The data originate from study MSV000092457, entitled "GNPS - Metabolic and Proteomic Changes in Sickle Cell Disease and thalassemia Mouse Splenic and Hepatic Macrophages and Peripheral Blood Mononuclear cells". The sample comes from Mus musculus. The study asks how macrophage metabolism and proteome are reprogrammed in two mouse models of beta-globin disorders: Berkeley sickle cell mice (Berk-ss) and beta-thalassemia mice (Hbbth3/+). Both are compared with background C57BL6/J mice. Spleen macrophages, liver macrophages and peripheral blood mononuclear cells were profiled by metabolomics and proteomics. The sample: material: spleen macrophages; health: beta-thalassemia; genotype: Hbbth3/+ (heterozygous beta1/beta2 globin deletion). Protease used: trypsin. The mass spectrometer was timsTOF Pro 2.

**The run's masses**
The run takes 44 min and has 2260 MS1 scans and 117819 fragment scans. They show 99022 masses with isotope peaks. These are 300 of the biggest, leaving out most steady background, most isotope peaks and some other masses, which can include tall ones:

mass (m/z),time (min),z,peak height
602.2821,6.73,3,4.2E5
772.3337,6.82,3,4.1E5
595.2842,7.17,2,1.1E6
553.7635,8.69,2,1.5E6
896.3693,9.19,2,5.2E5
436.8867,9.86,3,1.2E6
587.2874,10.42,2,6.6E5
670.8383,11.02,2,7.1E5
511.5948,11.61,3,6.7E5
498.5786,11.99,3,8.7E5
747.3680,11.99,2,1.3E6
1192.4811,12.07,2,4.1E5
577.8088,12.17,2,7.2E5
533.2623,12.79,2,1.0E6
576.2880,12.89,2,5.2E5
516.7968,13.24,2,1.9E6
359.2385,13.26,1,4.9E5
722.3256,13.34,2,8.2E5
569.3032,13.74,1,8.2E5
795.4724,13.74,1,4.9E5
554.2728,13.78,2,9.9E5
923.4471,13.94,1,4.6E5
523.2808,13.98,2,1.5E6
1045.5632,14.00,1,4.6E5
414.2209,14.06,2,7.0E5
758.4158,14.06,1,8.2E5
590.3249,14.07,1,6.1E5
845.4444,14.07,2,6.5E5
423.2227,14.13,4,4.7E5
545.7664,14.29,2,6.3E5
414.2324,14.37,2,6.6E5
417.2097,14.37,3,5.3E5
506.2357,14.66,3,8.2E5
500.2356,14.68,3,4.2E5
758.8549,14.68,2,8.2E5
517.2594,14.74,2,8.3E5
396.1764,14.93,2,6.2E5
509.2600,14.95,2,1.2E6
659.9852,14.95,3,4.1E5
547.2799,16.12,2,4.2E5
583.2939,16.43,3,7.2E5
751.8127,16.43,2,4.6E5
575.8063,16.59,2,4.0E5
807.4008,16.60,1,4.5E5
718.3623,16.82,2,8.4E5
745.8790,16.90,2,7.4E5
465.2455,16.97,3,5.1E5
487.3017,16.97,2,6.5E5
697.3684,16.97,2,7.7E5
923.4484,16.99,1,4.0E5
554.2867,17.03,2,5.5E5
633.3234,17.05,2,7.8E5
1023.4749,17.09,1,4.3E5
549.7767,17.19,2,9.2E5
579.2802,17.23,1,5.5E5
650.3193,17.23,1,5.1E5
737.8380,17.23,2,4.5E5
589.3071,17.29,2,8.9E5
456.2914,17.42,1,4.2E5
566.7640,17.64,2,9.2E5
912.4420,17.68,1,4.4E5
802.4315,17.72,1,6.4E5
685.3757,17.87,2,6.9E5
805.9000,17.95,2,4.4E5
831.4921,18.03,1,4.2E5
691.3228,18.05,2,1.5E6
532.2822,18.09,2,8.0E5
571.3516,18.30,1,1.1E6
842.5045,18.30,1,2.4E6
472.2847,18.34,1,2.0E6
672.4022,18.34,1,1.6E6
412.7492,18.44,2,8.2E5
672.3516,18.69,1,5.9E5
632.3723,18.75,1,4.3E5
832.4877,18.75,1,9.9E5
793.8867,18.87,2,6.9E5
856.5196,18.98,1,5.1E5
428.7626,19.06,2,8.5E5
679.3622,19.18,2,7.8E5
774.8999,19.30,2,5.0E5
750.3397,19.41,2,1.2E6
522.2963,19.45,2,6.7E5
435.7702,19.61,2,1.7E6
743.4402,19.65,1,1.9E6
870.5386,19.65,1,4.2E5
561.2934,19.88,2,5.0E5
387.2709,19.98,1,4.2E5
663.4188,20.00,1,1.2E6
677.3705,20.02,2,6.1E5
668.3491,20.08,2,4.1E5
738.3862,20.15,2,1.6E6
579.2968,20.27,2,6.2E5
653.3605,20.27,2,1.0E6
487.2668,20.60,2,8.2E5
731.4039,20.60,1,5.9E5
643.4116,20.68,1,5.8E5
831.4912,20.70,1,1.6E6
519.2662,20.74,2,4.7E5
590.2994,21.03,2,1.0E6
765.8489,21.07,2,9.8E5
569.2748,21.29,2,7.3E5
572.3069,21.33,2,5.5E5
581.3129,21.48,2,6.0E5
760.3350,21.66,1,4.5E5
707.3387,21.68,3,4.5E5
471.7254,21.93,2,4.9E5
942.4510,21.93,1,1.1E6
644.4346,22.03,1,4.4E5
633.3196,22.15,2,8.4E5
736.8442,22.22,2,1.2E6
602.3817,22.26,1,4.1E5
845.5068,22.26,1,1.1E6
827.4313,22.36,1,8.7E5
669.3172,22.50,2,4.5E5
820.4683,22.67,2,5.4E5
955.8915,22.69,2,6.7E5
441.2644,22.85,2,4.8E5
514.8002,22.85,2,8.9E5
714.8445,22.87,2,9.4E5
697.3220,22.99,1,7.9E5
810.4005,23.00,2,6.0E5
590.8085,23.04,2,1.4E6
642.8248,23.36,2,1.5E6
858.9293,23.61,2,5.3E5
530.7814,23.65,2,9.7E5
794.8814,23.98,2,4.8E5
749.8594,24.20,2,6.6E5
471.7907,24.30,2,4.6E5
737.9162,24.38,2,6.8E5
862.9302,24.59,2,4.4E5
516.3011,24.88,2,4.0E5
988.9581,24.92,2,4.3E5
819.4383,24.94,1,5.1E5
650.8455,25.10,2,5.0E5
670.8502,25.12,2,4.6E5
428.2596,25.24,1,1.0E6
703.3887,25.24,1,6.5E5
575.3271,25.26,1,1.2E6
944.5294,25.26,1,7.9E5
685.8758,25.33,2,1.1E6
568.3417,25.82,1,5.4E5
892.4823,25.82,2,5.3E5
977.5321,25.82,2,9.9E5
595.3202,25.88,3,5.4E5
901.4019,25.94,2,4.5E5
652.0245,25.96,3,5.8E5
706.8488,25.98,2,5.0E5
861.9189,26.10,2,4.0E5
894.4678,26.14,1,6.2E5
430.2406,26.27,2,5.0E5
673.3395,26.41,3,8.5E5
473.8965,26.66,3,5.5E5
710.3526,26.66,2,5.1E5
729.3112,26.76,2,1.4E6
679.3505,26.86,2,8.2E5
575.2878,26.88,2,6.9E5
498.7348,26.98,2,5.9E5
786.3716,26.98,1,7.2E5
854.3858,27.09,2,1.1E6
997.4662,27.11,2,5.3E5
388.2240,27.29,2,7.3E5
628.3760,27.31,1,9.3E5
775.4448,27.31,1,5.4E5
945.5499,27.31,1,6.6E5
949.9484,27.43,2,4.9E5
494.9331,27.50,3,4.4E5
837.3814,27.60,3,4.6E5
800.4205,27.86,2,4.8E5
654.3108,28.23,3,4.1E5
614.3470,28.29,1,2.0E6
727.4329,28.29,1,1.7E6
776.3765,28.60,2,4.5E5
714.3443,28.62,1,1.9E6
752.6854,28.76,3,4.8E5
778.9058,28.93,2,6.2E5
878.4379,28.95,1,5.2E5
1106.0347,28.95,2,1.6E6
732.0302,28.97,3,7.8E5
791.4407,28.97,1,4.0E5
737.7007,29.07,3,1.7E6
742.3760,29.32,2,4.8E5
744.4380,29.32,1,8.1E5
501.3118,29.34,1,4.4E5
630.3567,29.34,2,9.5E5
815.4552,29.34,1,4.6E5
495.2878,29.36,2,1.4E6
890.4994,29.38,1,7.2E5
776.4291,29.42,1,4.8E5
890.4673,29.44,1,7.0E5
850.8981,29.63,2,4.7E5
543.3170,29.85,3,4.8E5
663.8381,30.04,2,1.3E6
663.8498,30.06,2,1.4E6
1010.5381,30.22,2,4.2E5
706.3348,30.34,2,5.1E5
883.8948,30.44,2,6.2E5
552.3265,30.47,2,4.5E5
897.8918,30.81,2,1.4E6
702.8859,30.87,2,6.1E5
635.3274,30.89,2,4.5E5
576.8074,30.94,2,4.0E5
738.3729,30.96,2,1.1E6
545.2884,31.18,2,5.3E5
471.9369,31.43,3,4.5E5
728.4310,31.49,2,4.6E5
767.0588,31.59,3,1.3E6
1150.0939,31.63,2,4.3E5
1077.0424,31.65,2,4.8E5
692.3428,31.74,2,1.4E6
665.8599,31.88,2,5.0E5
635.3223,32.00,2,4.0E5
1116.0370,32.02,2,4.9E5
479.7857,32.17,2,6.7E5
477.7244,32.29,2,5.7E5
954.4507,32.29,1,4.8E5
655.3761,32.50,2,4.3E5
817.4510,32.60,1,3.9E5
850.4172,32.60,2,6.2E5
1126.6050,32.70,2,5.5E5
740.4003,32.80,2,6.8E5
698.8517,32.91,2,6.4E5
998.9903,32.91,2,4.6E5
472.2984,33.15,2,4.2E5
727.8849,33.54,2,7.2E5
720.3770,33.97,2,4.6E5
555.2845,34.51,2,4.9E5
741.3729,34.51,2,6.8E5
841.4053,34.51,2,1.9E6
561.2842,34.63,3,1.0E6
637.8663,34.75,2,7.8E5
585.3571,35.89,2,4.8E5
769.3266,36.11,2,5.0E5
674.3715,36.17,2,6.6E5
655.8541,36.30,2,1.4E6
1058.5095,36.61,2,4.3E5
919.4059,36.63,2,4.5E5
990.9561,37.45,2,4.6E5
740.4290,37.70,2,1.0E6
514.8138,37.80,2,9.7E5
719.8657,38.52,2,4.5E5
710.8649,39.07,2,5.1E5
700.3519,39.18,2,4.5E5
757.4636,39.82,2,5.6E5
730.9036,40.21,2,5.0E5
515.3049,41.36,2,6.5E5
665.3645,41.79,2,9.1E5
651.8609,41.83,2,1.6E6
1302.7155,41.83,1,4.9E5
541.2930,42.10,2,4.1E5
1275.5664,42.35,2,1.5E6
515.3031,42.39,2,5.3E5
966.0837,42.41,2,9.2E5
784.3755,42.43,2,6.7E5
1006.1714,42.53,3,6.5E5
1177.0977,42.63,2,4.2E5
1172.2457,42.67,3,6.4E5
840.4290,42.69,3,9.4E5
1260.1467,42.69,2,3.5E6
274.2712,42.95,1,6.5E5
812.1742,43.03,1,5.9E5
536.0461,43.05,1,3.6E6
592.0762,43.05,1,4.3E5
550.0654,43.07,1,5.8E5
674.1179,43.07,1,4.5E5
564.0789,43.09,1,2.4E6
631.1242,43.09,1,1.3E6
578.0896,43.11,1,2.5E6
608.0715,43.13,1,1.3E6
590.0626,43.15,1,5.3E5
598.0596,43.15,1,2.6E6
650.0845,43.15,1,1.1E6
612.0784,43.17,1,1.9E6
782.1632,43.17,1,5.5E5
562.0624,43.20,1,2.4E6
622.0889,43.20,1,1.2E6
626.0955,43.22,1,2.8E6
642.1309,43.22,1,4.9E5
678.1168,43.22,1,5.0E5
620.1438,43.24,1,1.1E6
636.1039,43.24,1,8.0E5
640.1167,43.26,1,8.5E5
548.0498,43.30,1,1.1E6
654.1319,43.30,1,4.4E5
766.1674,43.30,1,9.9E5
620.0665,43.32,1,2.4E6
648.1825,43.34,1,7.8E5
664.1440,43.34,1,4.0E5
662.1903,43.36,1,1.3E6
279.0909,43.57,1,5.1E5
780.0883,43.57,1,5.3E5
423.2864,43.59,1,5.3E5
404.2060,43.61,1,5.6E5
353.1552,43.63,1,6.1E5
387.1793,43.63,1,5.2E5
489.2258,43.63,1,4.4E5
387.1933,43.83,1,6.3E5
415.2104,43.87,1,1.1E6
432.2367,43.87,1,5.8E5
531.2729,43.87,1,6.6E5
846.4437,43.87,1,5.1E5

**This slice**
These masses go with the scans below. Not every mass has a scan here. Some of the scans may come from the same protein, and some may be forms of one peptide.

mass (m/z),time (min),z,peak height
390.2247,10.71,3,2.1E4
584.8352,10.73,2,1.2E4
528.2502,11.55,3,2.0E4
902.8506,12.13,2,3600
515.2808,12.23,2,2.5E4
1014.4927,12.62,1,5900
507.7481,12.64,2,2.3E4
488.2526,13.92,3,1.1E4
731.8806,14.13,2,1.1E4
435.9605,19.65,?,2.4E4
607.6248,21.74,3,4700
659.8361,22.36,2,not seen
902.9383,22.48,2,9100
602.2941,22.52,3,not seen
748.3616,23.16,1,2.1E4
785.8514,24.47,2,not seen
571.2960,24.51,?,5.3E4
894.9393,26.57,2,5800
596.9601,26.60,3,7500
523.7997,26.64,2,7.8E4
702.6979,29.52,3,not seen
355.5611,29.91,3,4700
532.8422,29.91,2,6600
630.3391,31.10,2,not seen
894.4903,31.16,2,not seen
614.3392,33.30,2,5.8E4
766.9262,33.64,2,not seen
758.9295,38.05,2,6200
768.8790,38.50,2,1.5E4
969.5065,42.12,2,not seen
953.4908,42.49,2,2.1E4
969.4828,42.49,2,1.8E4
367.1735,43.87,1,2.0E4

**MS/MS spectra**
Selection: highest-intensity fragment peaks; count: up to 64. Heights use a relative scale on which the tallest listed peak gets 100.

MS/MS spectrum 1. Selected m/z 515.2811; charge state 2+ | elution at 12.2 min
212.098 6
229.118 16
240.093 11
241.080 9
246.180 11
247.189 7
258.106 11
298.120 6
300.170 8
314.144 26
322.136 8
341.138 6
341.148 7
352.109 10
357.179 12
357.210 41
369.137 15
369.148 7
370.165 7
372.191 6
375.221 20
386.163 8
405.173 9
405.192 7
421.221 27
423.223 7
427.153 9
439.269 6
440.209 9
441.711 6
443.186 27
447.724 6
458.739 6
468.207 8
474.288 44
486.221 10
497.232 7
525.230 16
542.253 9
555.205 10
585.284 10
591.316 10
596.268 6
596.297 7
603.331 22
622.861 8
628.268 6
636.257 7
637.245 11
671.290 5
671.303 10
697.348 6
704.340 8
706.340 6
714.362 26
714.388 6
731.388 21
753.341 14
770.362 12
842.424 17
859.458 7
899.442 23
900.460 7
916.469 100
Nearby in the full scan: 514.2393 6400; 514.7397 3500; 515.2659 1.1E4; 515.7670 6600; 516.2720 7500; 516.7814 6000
Suggested sequence: IGQQEVEVK (confidence 99%)
From: Complement C3 (C3, P01027)
Fragment annotation:
229.118 → internal EV
246.180 → y2
258.106 → internal QE
314.144 → internal GQQ
357.210 → y3-H2O
375.221 → y3
386.163 → internal QQE
421.221 → y7-H2O(2+)
443.186 → internal GQQE
458.739 → y8(2+)
474.288 → y4
603.331 → y5
714.362 → y6-NH3
731.388 → y6
842.424 → y7-NH3
859.458 → y7
899.442 → y8-NH3
916.469 → y8

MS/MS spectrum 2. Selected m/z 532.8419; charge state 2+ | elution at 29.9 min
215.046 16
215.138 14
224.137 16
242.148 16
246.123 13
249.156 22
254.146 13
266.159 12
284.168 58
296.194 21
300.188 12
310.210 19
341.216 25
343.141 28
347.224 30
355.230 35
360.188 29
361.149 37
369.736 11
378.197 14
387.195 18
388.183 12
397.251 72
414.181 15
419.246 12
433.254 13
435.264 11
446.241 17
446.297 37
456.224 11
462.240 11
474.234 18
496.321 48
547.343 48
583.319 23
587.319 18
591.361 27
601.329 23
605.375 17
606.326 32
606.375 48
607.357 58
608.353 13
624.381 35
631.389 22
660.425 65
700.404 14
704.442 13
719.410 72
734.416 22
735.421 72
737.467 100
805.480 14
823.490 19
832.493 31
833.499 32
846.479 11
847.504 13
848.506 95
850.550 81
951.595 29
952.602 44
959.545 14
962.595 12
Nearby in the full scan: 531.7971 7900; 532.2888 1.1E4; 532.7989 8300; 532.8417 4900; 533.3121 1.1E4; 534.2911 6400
Suggested sequence: LTILQVLHK (confidence 99%)
From: Thromboxane-A synthase (Tbxas1, P36423)
Fragment annotation:
215.138 → b2
266.159 → y2-H2O
284.168 → y2
310.210 → b3-H2O
341.216 → internal LQV
355.230 → internal ILQ
397.251 → y3
496.321 → y4
607.357 → y5-NH3
624.381 → y5
737.467 → y6
850.550 → y7
951.595 → y8

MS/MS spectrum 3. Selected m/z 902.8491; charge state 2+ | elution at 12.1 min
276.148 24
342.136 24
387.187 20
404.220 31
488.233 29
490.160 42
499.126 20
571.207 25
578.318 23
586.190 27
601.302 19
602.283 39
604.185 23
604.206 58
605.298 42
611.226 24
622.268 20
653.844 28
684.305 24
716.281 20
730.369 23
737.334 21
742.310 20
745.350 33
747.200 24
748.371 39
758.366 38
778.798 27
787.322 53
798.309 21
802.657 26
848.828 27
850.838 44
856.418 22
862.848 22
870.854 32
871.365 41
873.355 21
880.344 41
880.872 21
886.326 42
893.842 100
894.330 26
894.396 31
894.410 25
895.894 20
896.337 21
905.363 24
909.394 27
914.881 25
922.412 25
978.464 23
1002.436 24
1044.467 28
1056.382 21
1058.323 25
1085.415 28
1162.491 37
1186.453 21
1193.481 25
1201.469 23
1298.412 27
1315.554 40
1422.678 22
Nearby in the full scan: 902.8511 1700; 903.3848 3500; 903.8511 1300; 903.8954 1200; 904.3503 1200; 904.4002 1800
Suggested sequence: C(cam)AEENC(cam)FM(ox)QQSQEK (confidence 90%)
From: Complement C3 (C3, P01027)
Fragment annotation:
387.187 → y3-NH3
404.220 → y3
490.160 → b4
586.190 → b5-H2O
601.302 → y5-H2O
602.283 → y5-NH3
604.206 → b5
747.200 → b6-NH3
778.798 → y12-NH3(2+)
787.322 → y12(2+)
870.854 → precursor-CH4SO(2+)
893.842 → precursor-H2O(2+)
894.330 → precursor-NH3(2+)
894.396 → y7
1058.323 → b8
1315.554 → y10

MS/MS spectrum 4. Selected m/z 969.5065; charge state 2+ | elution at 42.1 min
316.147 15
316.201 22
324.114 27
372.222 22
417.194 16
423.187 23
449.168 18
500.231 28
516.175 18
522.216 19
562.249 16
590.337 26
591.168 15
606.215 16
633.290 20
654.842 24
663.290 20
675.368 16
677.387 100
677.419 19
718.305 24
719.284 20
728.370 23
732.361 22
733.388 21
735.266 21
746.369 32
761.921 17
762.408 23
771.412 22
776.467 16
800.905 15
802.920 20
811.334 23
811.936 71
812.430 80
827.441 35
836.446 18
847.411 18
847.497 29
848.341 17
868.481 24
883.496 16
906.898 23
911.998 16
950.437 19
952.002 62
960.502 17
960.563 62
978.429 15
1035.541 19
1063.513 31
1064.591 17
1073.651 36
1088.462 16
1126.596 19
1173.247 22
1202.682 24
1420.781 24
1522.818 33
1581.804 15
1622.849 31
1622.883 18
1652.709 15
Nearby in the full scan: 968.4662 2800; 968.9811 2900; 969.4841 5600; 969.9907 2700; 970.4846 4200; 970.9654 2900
Suggested sequence: DSITTW(diox)EILAVSLSDKK (confidence 90%)
From: Complement C3 (C3, P01027)
Fragment annotation:
316.147 → b3
372.222 → y3-H2O
417.194 → b4
449.168 → internal TW(diox)E
500.231 → b5-H2O
562.249 → internal TW(diox)EI
677.387 → y6
718.305 → b6-H2O
776.467 → y7
802.920 → y14-H2O(2+)
811.936 → y14(2+)
812.430 → y14(2+)+i
847.497 → y8
868.481 → y15(2+)
911.998 → y16(2+)
950.437 → a8
960.502 → precursor-H2O(2+)
960.563 → y9
978.429 → b8
1073.651 → y10
1202.682 → y11
1420.781 → y12
1622.849 → y14

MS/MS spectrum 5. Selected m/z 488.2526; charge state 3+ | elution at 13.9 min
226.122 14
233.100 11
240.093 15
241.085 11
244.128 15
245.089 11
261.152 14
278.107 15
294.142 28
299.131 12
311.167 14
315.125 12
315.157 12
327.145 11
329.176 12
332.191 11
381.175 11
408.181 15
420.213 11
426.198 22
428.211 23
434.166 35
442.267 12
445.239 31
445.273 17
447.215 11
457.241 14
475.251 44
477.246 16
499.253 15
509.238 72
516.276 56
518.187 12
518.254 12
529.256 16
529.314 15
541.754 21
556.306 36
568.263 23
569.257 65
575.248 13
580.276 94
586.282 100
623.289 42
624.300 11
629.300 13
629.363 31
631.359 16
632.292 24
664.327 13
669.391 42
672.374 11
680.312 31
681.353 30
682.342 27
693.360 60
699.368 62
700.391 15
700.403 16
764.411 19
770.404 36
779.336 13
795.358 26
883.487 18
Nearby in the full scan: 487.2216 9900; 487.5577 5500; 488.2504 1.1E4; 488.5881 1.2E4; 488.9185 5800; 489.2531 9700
Suggested sequence: KAEEQLALATNM(ox)K (confidence 98%)
From: Neutrophil cytosol factor 2 (Ncf2, O70145)
Fragment annotation:
311.167 → b3-H2O
445.239 → y4-CH4SO
509.238 → y4
516.276 → y5-CH4SO
569.257 → b5-NH3
580.276 → y5
586.282 → b5
629.363 → y6-CH4SO
681.353 → b6-H2O
682.342 → b6-NH3
693.360 → y6
699.368 → b6
770.404 → b7
883.487 → b8
Likely co-fragmented peptide: KDAQILYNAGENK [z=3] - b2 244.128, y5 518.254, b5 556.306, b6 669.391, y7 795.358

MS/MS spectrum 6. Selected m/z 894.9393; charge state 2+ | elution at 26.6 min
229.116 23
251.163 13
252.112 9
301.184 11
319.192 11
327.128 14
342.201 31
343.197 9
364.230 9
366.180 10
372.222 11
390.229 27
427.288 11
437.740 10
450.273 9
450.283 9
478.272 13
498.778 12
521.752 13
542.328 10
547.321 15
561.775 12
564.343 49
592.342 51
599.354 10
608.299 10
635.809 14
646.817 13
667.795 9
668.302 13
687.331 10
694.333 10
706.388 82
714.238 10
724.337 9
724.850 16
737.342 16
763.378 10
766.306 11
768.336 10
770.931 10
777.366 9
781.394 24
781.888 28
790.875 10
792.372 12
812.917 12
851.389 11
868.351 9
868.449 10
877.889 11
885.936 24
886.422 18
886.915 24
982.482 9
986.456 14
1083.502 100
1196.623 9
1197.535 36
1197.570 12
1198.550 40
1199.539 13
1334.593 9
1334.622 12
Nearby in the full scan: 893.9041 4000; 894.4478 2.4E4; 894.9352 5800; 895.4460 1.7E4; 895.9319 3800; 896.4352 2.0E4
Suggested sequence: VELLHNPAFC(cam)SMATAK (confidence 99%)
From: Complement C3 (C3, P01027)
Fragment annotation:
229.116 → b2
301.184 → y3-H2O
319.192 → y3
342.201 → b3
364.230 → internal LLH
372.222 → y4-H2O
390.229 → y4
437.740 → b8(2+)
478.272 → internal LLHN
564.343 → a5
592.342 → b5
608.299 → y6
667.795 → y12(2+)
668.302 → y12(2+)+i
706.388 → b6
724.337 → y13(2+)
768.336 → y7
777.366 → b14-H2O(2+)
885.936 → precursor-H2O(2+)
886.422 → precursor-NH3(2+)
986.456 → y9
1083.502 → y10
1197.535 → y11
1334.593 → y12

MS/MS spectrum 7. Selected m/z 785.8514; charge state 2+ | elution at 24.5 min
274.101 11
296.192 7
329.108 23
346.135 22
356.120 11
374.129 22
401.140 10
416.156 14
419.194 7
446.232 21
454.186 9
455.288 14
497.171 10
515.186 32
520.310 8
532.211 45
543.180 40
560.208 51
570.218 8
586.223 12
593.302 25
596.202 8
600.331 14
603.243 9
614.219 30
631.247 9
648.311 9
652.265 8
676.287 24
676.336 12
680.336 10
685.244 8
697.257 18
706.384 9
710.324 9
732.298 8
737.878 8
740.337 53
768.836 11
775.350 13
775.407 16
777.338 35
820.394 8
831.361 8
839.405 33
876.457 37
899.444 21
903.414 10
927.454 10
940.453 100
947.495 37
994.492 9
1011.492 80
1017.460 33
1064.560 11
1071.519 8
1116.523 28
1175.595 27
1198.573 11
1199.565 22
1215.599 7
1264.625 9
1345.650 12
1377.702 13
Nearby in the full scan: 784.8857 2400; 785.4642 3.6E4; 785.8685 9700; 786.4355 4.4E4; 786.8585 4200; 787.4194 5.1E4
Suggested sequence: GSDNWATVM(ox)FNGQK (confidence 99%)
From: Neutrophil cytosol factor 2 (Ncf2, O70145)
Fragment annotation:
346.135 → a4
356.120 → b4-H2O
374.129 → b4
416.156 → internal DNW
419.194 → internal ATVM(ox)
446.232 → y4
532.211 → a5
543.180 → b5-NH3
560.208 → b5
593.302 → y5
614.219 → b6-NH3
631.247 → b6
676.336 → y6-CH4SO
732.298 → b7
740.337 → y6
775.407 → y7-CH4SO
777.338 → precursor-NH3(2+)
831.361 → b8
839.405 → y7
876.457 → y8-CH4SO
940.453 → y8
947.495 → y9-CH4SO
1011.492 → y9

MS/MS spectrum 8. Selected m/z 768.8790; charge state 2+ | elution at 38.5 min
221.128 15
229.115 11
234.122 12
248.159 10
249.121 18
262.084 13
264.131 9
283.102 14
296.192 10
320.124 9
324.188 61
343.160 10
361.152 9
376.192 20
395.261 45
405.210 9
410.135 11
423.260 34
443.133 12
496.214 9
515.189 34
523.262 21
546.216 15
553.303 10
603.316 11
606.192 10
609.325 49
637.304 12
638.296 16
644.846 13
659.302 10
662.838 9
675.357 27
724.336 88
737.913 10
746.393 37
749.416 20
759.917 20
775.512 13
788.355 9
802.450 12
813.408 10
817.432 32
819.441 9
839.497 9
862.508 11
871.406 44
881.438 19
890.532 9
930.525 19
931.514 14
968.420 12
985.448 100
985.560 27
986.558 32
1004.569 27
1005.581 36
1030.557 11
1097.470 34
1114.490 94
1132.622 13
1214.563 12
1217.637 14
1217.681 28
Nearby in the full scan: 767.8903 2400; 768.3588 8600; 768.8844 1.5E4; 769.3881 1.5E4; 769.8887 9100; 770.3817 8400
Suggested sequence: (pyro)-QVLVENFSNFSNR (confidence 99%)
From: Thromboxane-A synthase (Tbxas1, P36423)
Fragment annotation:
324.188 → b3
343.160 → internal VEN
376.192 → y3
423.260 → b4
523.262 → y4
637.304 → y5
724.336 → y6
813.408 → b7
871.406 → y7
968.420 → y8-NH3
985.448 → y8
1097.470 → y9-NH3
1114.490 → y9
Likely co-fragmented peptide: TAM(ox)NVNDLFLAIAK [z=2] - b3 320.124, y7 775.512, y8 890.532, y11 1217.681

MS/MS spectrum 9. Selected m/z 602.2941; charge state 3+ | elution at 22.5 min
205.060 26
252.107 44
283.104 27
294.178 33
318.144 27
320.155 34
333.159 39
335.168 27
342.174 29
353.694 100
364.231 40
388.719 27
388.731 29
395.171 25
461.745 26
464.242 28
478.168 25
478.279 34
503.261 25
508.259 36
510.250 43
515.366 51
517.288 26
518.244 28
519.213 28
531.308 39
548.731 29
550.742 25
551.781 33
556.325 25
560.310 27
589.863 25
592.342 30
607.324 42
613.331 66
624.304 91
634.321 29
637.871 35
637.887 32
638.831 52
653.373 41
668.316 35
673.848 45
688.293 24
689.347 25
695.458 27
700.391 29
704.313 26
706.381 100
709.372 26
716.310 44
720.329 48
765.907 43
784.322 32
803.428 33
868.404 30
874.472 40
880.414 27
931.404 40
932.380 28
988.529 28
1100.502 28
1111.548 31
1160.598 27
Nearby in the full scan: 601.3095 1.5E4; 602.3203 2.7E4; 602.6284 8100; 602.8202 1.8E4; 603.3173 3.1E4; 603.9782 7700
Relative to scan 6, this peptide measures about 16.00 Da heavier. Shared peaks include scan 6's b5 and b6. Shifted by that mass: that scan's y6 to 624.304, y7 to 784.322.
Suggested sequence: VELLHNPAFC(cam)SM(ox)ATAK (confidence 90%)
From: Complement C3 (C3, P01027)
Fragment annotation:
353.694 → b6(2+)
364.231 → internal LLH
592.342 → b5
624.304 → y6
689.347 → b6-NH3
706.381 → b6
720.329 → y7-CH4SO
784.322 → y7
803.428 → b7
874.472 → b8
931.404 → y8

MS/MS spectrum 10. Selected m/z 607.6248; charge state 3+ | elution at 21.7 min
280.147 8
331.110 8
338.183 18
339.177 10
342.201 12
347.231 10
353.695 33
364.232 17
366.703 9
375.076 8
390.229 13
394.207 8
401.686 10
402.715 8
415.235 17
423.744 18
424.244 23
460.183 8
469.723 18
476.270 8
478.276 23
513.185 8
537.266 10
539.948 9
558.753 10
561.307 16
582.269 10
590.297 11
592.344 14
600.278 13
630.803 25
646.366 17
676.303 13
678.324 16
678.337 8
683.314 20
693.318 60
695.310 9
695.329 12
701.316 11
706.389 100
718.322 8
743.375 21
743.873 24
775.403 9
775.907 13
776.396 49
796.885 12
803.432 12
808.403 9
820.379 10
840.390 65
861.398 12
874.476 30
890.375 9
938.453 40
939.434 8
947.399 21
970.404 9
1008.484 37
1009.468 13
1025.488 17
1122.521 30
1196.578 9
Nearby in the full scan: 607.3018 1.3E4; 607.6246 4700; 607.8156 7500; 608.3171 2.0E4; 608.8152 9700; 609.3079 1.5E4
Relative to scan 6, this peptide measures about 31.99 Da heavier. Shared peaks include that scan's b3, b5, b6 and y4.
Suggested sequence: VELLHNPAFC(cam)SM(diox)ATAK (confidence 80%)
From: Complement C3 (C3, P01027), if the peptide is right
Fragment annotation:
342.201 → b3
353.695 → b6(2+)
364.232 → internal LLH
390.229 → y4
478.276 → internal LLHN
592.344 → b5
706.389 → b6
796.885 → y14(2+)
803.432 → b7
861.398 → y15(2+)
874.476 → b8
947.399 → y8

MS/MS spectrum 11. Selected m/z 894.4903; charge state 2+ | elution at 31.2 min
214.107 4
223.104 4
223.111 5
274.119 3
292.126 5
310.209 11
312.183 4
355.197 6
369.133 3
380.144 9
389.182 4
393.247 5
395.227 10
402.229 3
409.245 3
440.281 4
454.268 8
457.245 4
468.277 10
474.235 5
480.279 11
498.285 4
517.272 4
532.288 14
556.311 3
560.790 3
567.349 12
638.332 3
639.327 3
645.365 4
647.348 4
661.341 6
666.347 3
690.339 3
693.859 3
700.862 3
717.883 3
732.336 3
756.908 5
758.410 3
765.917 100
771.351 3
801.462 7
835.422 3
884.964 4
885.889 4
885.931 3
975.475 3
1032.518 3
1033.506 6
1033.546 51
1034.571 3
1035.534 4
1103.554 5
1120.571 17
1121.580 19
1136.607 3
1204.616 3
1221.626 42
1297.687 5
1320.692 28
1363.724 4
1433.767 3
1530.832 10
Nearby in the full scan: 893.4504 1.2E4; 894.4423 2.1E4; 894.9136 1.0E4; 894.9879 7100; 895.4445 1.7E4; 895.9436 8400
Suggested sequence: SGIPIVTSPYQIHFTK (confidence 99%)
From: Complement C3 (C3, P01027)
Fragment annotation:
292.126 → internal YQ
310.209 → internal PIV
355.197 → b4
389.182 → internal PYQ
395.227 → y3
468.277 → b5
517.272 → y8(2+)
532.288 → y4
560.790 → y9(2+)
567.349 → b6
639.327 → internal PYQIH
645.365 → y5
756.908 → y13-H2O(2+)
765.917 → y13(2+)
1033.546 → y8
1103.554 → y9-NH3
1120.571 → y9
1121.580 → y9+i
1204.616 → y10-NH3
1221.626 → y10
1320.692 → y11
1433.767 → y12
1530.832 → y13

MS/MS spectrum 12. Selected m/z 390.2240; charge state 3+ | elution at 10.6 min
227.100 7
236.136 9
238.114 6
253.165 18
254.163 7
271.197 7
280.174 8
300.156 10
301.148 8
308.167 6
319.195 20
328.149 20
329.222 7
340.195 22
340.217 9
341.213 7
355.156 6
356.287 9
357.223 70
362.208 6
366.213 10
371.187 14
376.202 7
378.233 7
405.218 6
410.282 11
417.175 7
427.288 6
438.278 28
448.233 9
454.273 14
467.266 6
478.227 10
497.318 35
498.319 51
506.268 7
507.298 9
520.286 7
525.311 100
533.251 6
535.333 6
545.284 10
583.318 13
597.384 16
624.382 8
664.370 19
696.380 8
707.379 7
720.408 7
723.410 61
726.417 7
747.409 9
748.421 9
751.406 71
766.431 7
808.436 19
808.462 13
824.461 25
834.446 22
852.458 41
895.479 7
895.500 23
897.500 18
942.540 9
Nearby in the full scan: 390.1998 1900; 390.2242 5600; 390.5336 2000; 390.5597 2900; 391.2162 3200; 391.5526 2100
Suggested sequence: VSIRPAPETAK (confidence 90%)
From: Complement C3 (C3, P01027)
Fragment annotation:
300.156 → y6-NH3(2+)
319.195 → y3
438.278 → b4-H2O
448.233 → y4
467.266 → b9-H2O(2+)
535.333 → b5-H2O
545.284 → y5
624.382 → b6
852.458 → y8-NH3

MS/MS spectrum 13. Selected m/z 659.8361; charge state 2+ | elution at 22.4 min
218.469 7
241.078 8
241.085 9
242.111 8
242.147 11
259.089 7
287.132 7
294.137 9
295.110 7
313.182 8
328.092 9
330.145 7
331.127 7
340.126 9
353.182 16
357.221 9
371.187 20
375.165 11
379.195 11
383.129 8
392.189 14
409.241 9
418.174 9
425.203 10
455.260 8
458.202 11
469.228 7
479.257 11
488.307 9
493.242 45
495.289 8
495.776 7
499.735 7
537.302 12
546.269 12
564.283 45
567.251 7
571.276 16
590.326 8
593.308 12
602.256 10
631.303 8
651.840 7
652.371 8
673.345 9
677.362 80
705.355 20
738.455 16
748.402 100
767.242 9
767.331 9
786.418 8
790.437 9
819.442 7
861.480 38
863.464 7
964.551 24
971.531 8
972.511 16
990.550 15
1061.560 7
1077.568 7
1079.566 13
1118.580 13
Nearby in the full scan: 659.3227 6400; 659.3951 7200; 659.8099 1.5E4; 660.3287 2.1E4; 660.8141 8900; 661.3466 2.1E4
Suggested sequence: AEEQLALATNMK (confidence 99%)
From: Neutrophil cytosol factor 2 (Ncf2, O70145)
Fragment annotation:
242.147 → internal QL
259.089 → internal EE
287.132 → internal ATN
375.165 → y3-NH3
392.189 → y3
418.174 → internal ATNM
493.242 → y4
546.269 → y5-H2O
564.283 → y5
571.276 → b5
677.362 → y6
748.402 → y7
861.480 → y8
971.531 → y9-H2O
972.511 → y9-NH3
1118.580 → y10

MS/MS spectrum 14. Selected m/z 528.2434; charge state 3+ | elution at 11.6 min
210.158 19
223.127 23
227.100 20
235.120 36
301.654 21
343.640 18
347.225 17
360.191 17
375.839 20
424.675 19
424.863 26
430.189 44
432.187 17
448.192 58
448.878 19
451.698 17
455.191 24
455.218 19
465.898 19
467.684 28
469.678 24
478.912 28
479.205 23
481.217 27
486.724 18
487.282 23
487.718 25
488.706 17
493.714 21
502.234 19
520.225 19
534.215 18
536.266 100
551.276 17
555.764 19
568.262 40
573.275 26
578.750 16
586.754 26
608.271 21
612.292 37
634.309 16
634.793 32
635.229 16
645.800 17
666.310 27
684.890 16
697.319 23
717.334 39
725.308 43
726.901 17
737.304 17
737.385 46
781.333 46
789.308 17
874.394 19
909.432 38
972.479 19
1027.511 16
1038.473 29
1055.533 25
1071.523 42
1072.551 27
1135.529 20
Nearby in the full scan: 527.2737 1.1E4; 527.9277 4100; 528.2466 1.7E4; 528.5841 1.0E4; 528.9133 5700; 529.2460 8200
Suggested sequence: FYHPEKDDGM(ox)LSK (confidence 99%)
From: Complement C3 (C3, P01027)
Fragment annotation:
347.225 → y3
424.863 → y11(3+)
430.189 → b3-H2O
448.192 → b3
455.218 → y8(2+)
487.282 → y5-CH4SO
536.266 → y10-CH4SO(2+)
551.276 → y5
568.262 → y10(2+)
666.310 → y6
717.334 → y7-CH4SO
781.333 → y7
909.432 → y8
1038.473 → y9
1071.523 → y10-CH4SO
1135.529 → y10

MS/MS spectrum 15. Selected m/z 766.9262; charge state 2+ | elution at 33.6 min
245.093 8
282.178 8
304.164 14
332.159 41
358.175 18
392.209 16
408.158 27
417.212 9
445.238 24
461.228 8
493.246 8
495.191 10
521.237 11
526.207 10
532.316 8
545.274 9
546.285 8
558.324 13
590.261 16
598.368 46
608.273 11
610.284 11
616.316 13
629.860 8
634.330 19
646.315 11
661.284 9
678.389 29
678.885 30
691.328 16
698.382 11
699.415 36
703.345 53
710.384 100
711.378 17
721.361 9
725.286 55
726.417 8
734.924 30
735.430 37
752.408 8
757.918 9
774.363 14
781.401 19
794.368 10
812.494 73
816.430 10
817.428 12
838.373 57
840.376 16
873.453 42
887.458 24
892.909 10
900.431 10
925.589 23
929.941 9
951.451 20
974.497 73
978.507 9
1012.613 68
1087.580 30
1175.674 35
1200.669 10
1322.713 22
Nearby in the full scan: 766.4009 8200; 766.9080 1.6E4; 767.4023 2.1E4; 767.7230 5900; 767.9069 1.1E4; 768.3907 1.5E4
Suggested sequence: IPM(ox)YSIITPNVLR (confidence 99%)
From: Complement C3 (C3, P01027)
Fragment annotation:
358.175 → b3
408.158 → internal PM(ox)Y
493.246 → a4
495.191 → internal PM(ox)YS
521.237 → b4
590.261 → b5-H2O
598.368 → y5
608.273 → b5
678.389 → y12-CH4SO(2+)
678.885 → y12-CH4SO(2+)+i
699.415 → y6
703.345 → b6-H2O
710.384 → y12(2+)
721.361 → b6
734.924 → precursor-CH4SO(2+)
735.430 → precursor-CH4SO(2+)+i
757.918 → precursor-H2O(2+)
812.494 → y7
816.430 → b7-H2O
925.589 → y8
1012.613 → y9
1175.674 → y10
1322.713 → y11

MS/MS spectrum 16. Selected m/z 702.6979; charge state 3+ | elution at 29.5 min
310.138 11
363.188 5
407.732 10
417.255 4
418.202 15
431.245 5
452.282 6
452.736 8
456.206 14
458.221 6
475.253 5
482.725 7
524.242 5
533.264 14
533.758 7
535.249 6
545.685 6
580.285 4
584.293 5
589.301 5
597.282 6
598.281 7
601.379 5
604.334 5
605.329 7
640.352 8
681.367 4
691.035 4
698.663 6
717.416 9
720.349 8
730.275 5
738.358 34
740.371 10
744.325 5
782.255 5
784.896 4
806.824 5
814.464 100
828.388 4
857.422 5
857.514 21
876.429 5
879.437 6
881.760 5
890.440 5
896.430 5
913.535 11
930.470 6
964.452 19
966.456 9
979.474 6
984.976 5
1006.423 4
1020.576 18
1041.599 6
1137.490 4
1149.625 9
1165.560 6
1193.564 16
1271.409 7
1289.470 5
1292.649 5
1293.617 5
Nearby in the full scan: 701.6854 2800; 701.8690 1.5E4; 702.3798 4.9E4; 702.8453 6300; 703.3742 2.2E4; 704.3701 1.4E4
Suggested sequence: FRFEASPETQVPLQLESK (confidence 99%)
From: Thromboxane-A synthase (Tbxas1, P36423)
Fragment annotation:
363.188 → y3
407.732 → y7(2+)
418.202 → b7(2+)
456.206 → internal PETQ
482.725 → b8(2+)
524.242 → b9-H2O(2+)
580.285 → b4
597.282 → b10(2+)
604.334 → y5
717.416 → y6
720.349 → b6-H2O
738.358 → b6
814.464 → y7
913.535 → y8
964.452 → b8
1041.599 → y9
1165.560 → a10
1193.564 → b10
1292.649 → b11

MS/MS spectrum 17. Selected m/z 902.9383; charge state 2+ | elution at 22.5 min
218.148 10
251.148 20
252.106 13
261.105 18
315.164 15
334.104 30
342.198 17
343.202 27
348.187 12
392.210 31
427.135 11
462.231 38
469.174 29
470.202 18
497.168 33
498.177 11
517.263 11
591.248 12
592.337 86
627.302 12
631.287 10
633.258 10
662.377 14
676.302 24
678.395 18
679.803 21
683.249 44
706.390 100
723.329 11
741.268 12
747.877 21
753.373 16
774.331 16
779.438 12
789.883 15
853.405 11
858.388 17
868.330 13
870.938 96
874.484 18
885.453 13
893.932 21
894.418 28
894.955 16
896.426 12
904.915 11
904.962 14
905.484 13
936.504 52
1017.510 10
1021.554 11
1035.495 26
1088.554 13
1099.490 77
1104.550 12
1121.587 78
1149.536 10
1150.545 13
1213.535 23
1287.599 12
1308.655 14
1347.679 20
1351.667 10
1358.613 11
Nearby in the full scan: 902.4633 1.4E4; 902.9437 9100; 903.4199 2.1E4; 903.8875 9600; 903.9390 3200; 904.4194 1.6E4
The same neutral mass as scan 9, at another charge and at about the same time. Recurring here: scan 9's b5, b6 and b8.
Suggested sequence: VELLHNPAFC(cam)SM(ox)ATAK (confidence 90%)
From: Complement C3 (C3, P01027)
Fragment annotation:
218.148 → y2
342.198 → b3
592.337 → b5
678.395 → a6
706.390 → b6
723.329 → y13-H2O(2+)
853.405 → y15(2+)
870.938 → precursor-CH4SO(2+)
874.484 → b8
893.932 → precursor-H2O(2+)
894.418 → precursor-NH3(2+)
1021.554 → b9
1035.495 → y10-CH4SO
1099.490 → y10
1149.536 → y11-CH4SO
1150.545 → y11-CH4SO+i
1213.535 → y11

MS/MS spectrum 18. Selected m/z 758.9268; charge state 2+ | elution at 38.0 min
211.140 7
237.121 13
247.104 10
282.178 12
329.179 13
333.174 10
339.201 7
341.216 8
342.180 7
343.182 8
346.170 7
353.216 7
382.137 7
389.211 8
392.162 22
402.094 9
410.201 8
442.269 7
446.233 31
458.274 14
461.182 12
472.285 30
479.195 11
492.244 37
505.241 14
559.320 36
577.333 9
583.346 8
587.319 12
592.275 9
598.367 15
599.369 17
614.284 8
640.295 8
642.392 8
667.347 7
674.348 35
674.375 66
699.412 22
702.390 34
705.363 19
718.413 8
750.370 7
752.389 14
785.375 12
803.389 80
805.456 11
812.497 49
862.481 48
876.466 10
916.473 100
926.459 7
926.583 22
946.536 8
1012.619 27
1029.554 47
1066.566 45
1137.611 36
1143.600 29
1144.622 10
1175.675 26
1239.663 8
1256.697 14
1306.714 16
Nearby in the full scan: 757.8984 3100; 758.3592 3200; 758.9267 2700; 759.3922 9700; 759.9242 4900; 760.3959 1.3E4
Compared with scan 15, the neutral mass is about 16.00 Da lighter. The peaks in common include scan 15's y5, y6, y7, y9 and y10. Shifted by that mass: that scan's b3 to 342.180, b4 to 505.241, b5 to 592.275, b6 to 705.363, y11 to 1306.714.
Suggested sequence: IPMYSIITPNVLR (confidence 99%)
From: Complement C3 (C3, P01027)
Fragment annotation:
211.140 → b2
342.180 → b3
505.241 → b4
592.275 → b5
598.367 → y5
699.412 → y6
702.390 → y12(2+)
705.363 → b6
812.497 → y7
1012.619 → y9
1175.675 → y10
1306.714 → y11

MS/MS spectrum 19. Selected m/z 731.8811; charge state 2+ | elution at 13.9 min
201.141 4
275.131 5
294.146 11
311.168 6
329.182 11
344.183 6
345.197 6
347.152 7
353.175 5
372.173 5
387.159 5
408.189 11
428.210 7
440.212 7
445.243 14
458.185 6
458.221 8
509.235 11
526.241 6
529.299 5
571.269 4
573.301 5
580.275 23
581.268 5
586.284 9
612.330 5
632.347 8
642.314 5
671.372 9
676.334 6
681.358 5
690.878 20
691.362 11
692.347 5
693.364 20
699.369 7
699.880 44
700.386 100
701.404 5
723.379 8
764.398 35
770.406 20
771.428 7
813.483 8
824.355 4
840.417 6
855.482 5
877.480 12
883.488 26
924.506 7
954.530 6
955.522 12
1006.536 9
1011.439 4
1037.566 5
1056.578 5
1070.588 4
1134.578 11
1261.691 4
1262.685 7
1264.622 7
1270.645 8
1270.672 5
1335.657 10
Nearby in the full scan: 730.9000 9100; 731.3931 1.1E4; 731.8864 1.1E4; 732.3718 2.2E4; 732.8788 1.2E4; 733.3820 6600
The same neutral mass as scan 5, in a different charge state and at about the same time. Shared peaks include scan 5's b5, b6, b7, b8, y4, y5 and y6.
Suggested sequence: KAEEQLALATNM(ox)K (confidence 99%)
From: Neutrophil cytosol factor 2 (Ncf2, O70145)
Fragment annotation:
294.146 → y2
311.168 → b3-H2O
329.182 → b3
408.189 → y3
440.212 → b4-H2O
445.243 → y4-CH4SO
458.185 → internal AEEQ
458.221 → b4
509.235 → y4
580.275 → y5
586.284 → b5
671.372 → a6
676.334 → y6-NH3
681.358 → b6-H2O
693.364 → y6
699.369 → b6
699.880 → precursor-CH4SO(2+)
723.379 → precursor-NH3(2+)
764.398 → y7
770.406 → b7
813.483 → y8-CH4SO
877.480 → y8
883.488 → b8
954.530 → b9
1037.566 → b10-H2O
1070.588 → y10-CH4SO
1134.578 → y10

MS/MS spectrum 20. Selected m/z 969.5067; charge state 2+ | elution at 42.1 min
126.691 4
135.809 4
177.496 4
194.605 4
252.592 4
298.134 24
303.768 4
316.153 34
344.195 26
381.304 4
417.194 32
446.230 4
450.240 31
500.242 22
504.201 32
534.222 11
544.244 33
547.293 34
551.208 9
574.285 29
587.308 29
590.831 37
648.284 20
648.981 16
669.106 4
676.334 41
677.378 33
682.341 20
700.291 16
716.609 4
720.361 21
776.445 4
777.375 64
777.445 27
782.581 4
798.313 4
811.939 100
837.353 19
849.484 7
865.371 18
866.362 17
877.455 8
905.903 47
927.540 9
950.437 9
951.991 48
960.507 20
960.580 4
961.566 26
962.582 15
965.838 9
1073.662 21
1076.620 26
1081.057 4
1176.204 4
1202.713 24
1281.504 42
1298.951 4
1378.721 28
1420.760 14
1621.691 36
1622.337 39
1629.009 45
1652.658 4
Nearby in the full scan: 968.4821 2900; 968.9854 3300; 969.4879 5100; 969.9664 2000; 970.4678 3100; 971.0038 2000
The same precursor as scan 4 and at about the same time. Recurring here: scan 4's b3, b4, y6, y9, y10, y12 and y14(2+).
Suggested sequence: DSITTW(diox)EILAVSLSDKK (confidence 90%)
From: Complement C3 (C3, P01027)
Fragment annotation:
316.153 → b3
417.194 → b4
500.242 → b5-H2O
677.378 → y6
776.445 → y7
811.939 → y14(2+)
865.371 → b7
960.507 → precursor-H2O(2+)
960.580 → y9
1073.662 → y10
1202.713 → y11
1420.760 → y12

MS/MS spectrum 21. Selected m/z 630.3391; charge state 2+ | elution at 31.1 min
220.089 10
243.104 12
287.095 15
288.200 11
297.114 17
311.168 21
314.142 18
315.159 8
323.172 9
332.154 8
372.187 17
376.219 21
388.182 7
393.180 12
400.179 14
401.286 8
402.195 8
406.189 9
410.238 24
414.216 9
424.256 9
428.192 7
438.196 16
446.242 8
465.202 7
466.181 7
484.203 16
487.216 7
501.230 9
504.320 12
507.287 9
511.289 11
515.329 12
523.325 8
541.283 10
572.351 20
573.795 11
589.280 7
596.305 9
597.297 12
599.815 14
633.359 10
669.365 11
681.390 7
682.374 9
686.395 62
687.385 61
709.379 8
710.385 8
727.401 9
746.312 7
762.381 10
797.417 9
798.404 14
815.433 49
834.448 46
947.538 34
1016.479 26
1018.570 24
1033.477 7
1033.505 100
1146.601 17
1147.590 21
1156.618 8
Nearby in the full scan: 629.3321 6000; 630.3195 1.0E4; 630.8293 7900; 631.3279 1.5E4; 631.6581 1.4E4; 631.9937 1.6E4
Suggested sequence: LLW(diox)ENGNLLR (confidence 90%)
From: Complement C3 (C3, P01027)
Fragment annotation:
288.200 → y2
401.286 → y3
515.329 → y4
572.351 → y5
573.795 → y9(2+)
669.365 → y6-NH3
686.395 → y6
797.417 → y7-H2O
798.404 → y7-NH3
815.433 → y7
1016.479 → y8-NH3
1033.505 → y8
1146.601 → y9

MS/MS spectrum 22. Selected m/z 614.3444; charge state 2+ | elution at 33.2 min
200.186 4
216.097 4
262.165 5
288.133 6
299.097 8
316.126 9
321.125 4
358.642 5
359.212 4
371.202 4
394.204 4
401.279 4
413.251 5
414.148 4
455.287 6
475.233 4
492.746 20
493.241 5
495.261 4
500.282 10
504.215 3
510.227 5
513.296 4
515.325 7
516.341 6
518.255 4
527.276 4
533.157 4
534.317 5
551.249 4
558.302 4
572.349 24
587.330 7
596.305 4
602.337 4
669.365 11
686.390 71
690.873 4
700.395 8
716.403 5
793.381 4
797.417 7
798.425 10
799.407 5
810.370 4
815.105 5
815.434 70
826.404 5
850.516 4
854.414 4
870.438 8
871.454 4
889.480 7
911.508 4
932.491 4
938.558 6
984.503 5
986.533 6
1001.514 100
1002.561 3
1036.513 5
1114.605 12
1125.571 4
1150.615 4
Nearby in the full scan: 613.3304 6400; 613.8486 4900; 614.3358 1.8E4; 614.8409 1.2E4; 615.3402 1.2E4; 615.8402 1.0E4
Against scan 21, the neutral mass is about 31.99 Da lighter. Shared peaks include that scan's y3, y4, y5, y6 and y7. Moved by the same mass: scan 21's y8 to 1001.514, y9 to 1114.605.
Suggested sequence: LLWENGNLLR (confidence 99%)
From: Complement C3 (C3, P01027)
Fragment annotation:
288.133 → internal WE-CO
316.126 → internal WE
401.279 → y3
413.251 → b3
492.746 → y8-NH3(2+)
515.325 → y4
572.349 → y5
669.365 → y6-NH3
686.390 → y6
797.417 → y7-H2O
810.370 → b7-NH3
815.434 → y7
1001.514 → y8
1114.605 → y9

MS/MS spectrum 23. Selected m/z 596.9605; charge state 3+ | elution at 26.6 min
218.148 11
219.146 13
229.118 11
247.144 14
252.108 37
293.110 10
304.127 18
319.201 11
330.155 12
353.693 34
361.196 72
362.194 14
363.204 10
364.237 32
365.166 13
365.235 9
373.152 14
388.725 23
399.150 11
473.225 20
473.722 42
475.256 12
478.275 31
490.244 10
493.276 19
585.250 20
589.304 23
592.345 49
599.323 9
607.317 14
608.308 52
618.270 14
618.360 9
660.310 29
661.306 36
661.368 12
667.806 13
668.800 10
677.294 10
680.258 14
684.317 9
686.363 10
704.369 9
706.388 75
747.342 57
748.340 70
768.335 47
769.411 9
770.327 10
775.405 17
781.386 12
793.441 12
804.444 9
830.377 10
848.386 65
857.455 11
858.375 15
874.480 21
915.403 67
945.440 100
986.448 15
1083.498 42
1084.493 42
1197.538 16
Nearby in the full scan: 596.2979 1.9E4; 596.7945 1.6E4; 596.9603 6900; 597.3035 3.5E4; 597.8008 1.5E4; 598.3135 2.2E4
Same neutral mass as scan 6, in a different charge state and at about the same time. Shared peaks include that scan's b6, y3, y6, y7, y9, y10, y11 and y12(2+).
Suggested sequence: VELLHNPAFC(cam)SMATAK (confidence 99%)
From: Complement C3 (C3, P01027)
Fragment annotation:
218.148 → y2
229.118 → b2
319.201 → y3
353.693 → b6(2+)
364.237 → internal LLH
478.275 → internal LLHN
493.276 → internal ELLH
592.345 → b5
608.308 → y6
667.806 → y12(2+)
706.388 → b6
768.335 → y7
857.455 → b8-NH3
874.480 → b8
915.403 → y8
986.448 → y9
1083.498 → y10
1084.493 → y10+i
1197.538 → y11
Likely co-fragmented peptide: VFPTSPSDWR [z=2] - b2 247.144, y2 361.196, y5 660.310, y6 747.342, y7 848.386, y8 945.440

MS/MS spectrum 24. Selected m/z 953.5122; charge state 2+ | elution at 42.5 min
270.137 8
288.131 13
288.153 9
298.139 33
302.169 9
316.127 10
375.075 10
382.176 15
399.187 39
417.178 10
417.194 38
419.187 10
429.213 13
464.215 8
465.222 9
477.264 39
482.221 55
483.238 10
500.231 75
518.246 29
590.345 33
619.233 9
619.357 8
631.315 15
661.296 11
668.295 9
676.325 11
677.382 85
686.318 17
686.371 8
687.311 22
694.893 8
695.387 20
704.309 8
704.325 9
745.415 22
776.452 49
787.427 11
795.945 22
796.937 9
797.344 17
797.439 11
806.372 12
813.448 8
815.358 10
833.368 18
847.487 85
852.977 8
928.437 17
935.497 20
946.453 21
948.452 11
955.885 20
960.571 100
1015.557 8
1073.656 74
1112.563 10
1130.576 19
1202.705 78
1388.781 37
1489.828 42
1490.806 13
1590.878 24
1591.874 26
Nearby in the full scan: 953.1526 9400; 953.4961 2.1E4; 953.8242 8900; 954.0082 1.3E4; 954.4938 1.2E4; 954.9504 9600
Against scan 4, the neutral mass is about 31.99 Da lighter. Shared peaks include that scan's b4, y6, y7, y8, y9, y10 and y11. Shifted by that mass, divided by the ion's charge: that scan's b8 to 946.453, y12 to 1388.781, y14 to 1590.878, y14(2+) to 795.945.
Suggested sequence: DSITTWEILAVSLSDKK (confidence 99%)
From: Complement C3 (C3, P01027)
Fragment annotation:
288.153 → a3
298.139 → b3-H2O
302.169 → internal SIT
316.127 → internal WE
399.187 → b4-H2O
417.178 → internal TWE
417.194 → b4
429.213 → internal WEI
477.264 → y4
500.231 → b5-H2O
518.246 → b5
590.345 → y5
677.382 → y6
686.318 → b6-H2O
694.893 → y12(2+)
704.325 → b6
745.415 → y13(2+)
776.452 → y7
787.427 → y14-NH3(2+)
795.945 → y14(2+)
815.358 → b7-H2O
833.368 → b7
847.487 → y8
928.437 → b8-H2O
946.453 → b8
960.571 → y9
1073.656 → y10
1112.563 → b10-H2O
1130.576 → b10
1202.705 → y11
1388.781 → y12
1489.828 → y13
1590.878 → y14
1591.874 → y14+i

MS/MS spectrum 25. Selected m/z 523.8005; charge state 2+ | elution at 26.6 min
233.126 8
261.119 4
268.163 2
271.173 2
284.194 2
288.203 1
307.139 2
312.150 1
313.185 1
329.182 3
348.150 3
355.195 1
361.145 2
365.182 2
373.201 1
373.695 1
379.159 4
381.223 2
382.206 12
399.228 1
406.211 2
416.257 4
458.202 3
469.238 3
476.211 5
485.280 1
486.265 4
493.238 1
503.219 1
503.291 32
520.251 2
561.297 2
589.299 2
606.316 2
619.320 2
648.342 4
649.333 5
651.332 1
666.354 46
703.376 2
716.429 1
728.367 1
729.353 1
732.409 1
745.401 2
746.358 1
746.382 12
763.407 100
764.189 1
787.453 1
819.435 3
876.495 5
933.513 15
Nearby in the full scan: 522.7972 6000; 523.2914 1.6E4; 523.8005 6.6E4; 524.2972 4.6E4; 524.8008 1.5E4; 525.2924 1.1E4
Suggested sequence: LGLPYSQLR (confidence 99%)
From: Neutrophil cytosol factor 2 (Ncf2, O70145)
Fragment annotation:
268.163 → internal GLP
271.173 → y2-NH3
284.194 → b3
288.203 → y2
329.182 → internal SQL
373.201 → y6-H2O(2+)
373.695 → y6-NH3(2+)
379.159 → internal YSQ
382.206 → y6(2+)
399.228 → y3-NH3
416.257 → y3
476.211 → internal PYSQ
485.280 → y4-H2O
486.265 → y4-NH3
503.291 → y4
589.299 → internal PYSQL
648.342 → y5-H2O
649.333 → y5-NH3
666.354 → y5
745.401 → y6-H2O
746.382 → y6-NH3
763.407 → y6
876.495 → y7
933.513 → y8

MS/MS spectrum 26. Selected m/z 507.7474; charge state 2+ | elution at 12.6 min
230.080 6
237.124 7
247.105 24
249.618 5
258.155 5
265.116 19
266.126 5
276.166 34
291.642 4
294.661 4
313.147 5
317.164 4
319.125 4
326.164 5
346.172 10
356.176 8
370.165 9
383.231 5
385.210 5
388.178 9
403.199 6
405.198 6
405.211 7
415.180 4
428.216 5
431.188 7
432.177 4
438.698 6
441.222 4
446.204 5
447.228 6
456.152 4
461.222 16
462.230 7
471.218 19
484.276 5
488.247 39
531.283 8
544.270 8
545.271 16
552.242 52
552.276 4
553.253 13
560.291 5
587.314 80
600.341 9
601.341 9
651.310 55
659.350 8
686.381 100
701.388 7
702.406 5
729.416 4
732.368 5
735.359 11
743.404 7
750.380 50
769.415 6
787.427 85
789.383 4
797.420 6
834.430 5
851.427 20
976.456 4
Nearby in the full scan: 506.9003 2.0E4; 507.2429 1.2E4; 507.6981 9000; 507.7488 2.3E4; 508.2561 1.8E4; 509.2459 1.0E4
Suggested sequence: YTVVM(ox)ETR (confidence 99%)
From: Neutrophil cytosol factor 2 (Ncf2, O70145)
Fragment annotation:
237.124 → a2
247.105 → b2-H2O
258.155 → y2-H2O
265.116 → b2
276.166 → y2
346.172 → b3-H2O
388.178 → y3-NH3
405.211 → y3
447.228 → internal TVVM(ox)
488.247 → y4-CH4SO
552.242 → y4
587.314 → y5-CH4SO
651.310 → y5
686.381 → y6-CH4SO
732.368 → y6-H2O
750.380 → y6
787.427 → y7-CH4SO
851.427 → y7

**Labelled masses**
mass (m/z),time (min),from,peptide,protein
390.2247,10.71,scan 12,VSIRPAPETAK,C3
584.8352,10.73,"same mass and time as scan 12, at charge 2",VSIRPAPETAK,C3
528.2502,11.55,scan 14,FYHPEKDDGM(ox)LSK,C3
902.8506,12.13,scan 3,C(cam)AEENC(cam)FM(ox)QQSQEK,C3
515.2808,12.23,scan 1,IGQQEVEVK,C3
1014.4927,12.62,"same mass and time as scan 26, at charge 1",YTVVM(ox)ETR,Ncf2
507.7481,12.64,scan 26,YTVVM(ox)ETR,Ncf2
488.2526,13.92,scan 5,KAEEQLALATNM(ox)K,Ncf2
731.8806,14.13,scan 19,KAEEQLALATNM(ox)K,Ncf2
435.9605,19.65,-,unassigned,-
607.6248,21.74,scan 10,VELLHNPAFC(cam)SM(diox)ATAK (uncertain),"C3, if the peptide is right"
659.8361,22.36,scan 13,AEEQLALATNMK,Ncf2
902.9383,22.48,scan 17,VELLHNPAFC(cam)SM(ox)ATAK,C3
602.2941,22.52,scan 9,VELLHNPAFC(cam)SM(ox)ATAK,C3
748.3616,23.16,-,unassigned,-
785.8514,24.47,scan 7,GSDNWATVM(ox)FNGQK,Ncf2
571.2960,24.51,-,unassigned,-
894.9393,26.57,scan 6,VELLHNPAFC(cam)SMATAK,C3
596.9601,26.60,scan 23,VELLHNPAFC(cam)SMATAK,C3
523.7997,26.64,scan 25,LGLPYSQLR,Ncf2
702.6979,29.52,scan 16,FRFEASPETQVPLQLESK,Tbxas1
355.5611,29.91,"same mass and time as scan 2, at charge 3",LTILQVLHK,Tbxas1
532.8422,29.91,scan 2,LTILQVLHK,Tbxas1
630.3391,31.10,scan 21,LLW(diox)ENGNLLR,C3
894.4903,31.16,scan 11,SGIPIVTSPYQIHFTK,C3
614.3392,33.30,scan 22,LLWENGNLLR,C3
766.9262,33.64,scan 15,IPM(ox)YSIITPNVLR,C3
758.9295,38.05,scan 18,IPMYSIITPNVLR,C3
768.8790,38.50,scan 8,(pyro)-QVLVENFSNFSNR,Tbxas1
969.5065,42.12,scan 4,DSITTW(diox)EILAVSLSDKK,C3
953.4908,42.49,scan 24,DSITTWEILAVSLSDKK,C3
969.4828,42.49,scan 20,DSITTW(diox)EILAVSLSDKK,C3
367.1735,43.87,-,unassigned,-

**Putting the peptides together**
- Scans 1, 3, 4, 6, 9, 11, 12, 14, 15, 17, 18, 20, 21, 22, 23 and 24: 9 peptides of Complement C3 (C3, P01027). These scans cover residues 25-37, 345-360, 797-813, 864-879, 905-913, 1311-1320, 1365-1375, 1492-1504 and 1513-1526 of its 1663 residues. Scan 10 may belong here too.
- Scans 2, 8 and 16: 3 peptides of Thromboxane-A synthase (Tbxas1, P36423). These scans cover residues 98-110 and 491-517 of its 533 residues.
- Scans 5, 7, 13, 19, 25 and 26: 5 peptides of Neutrophil cytosol factor 2 (Ncf2, O70145). These scans cover residues 139-151, 273-286 and 359-375 of its 525 residues.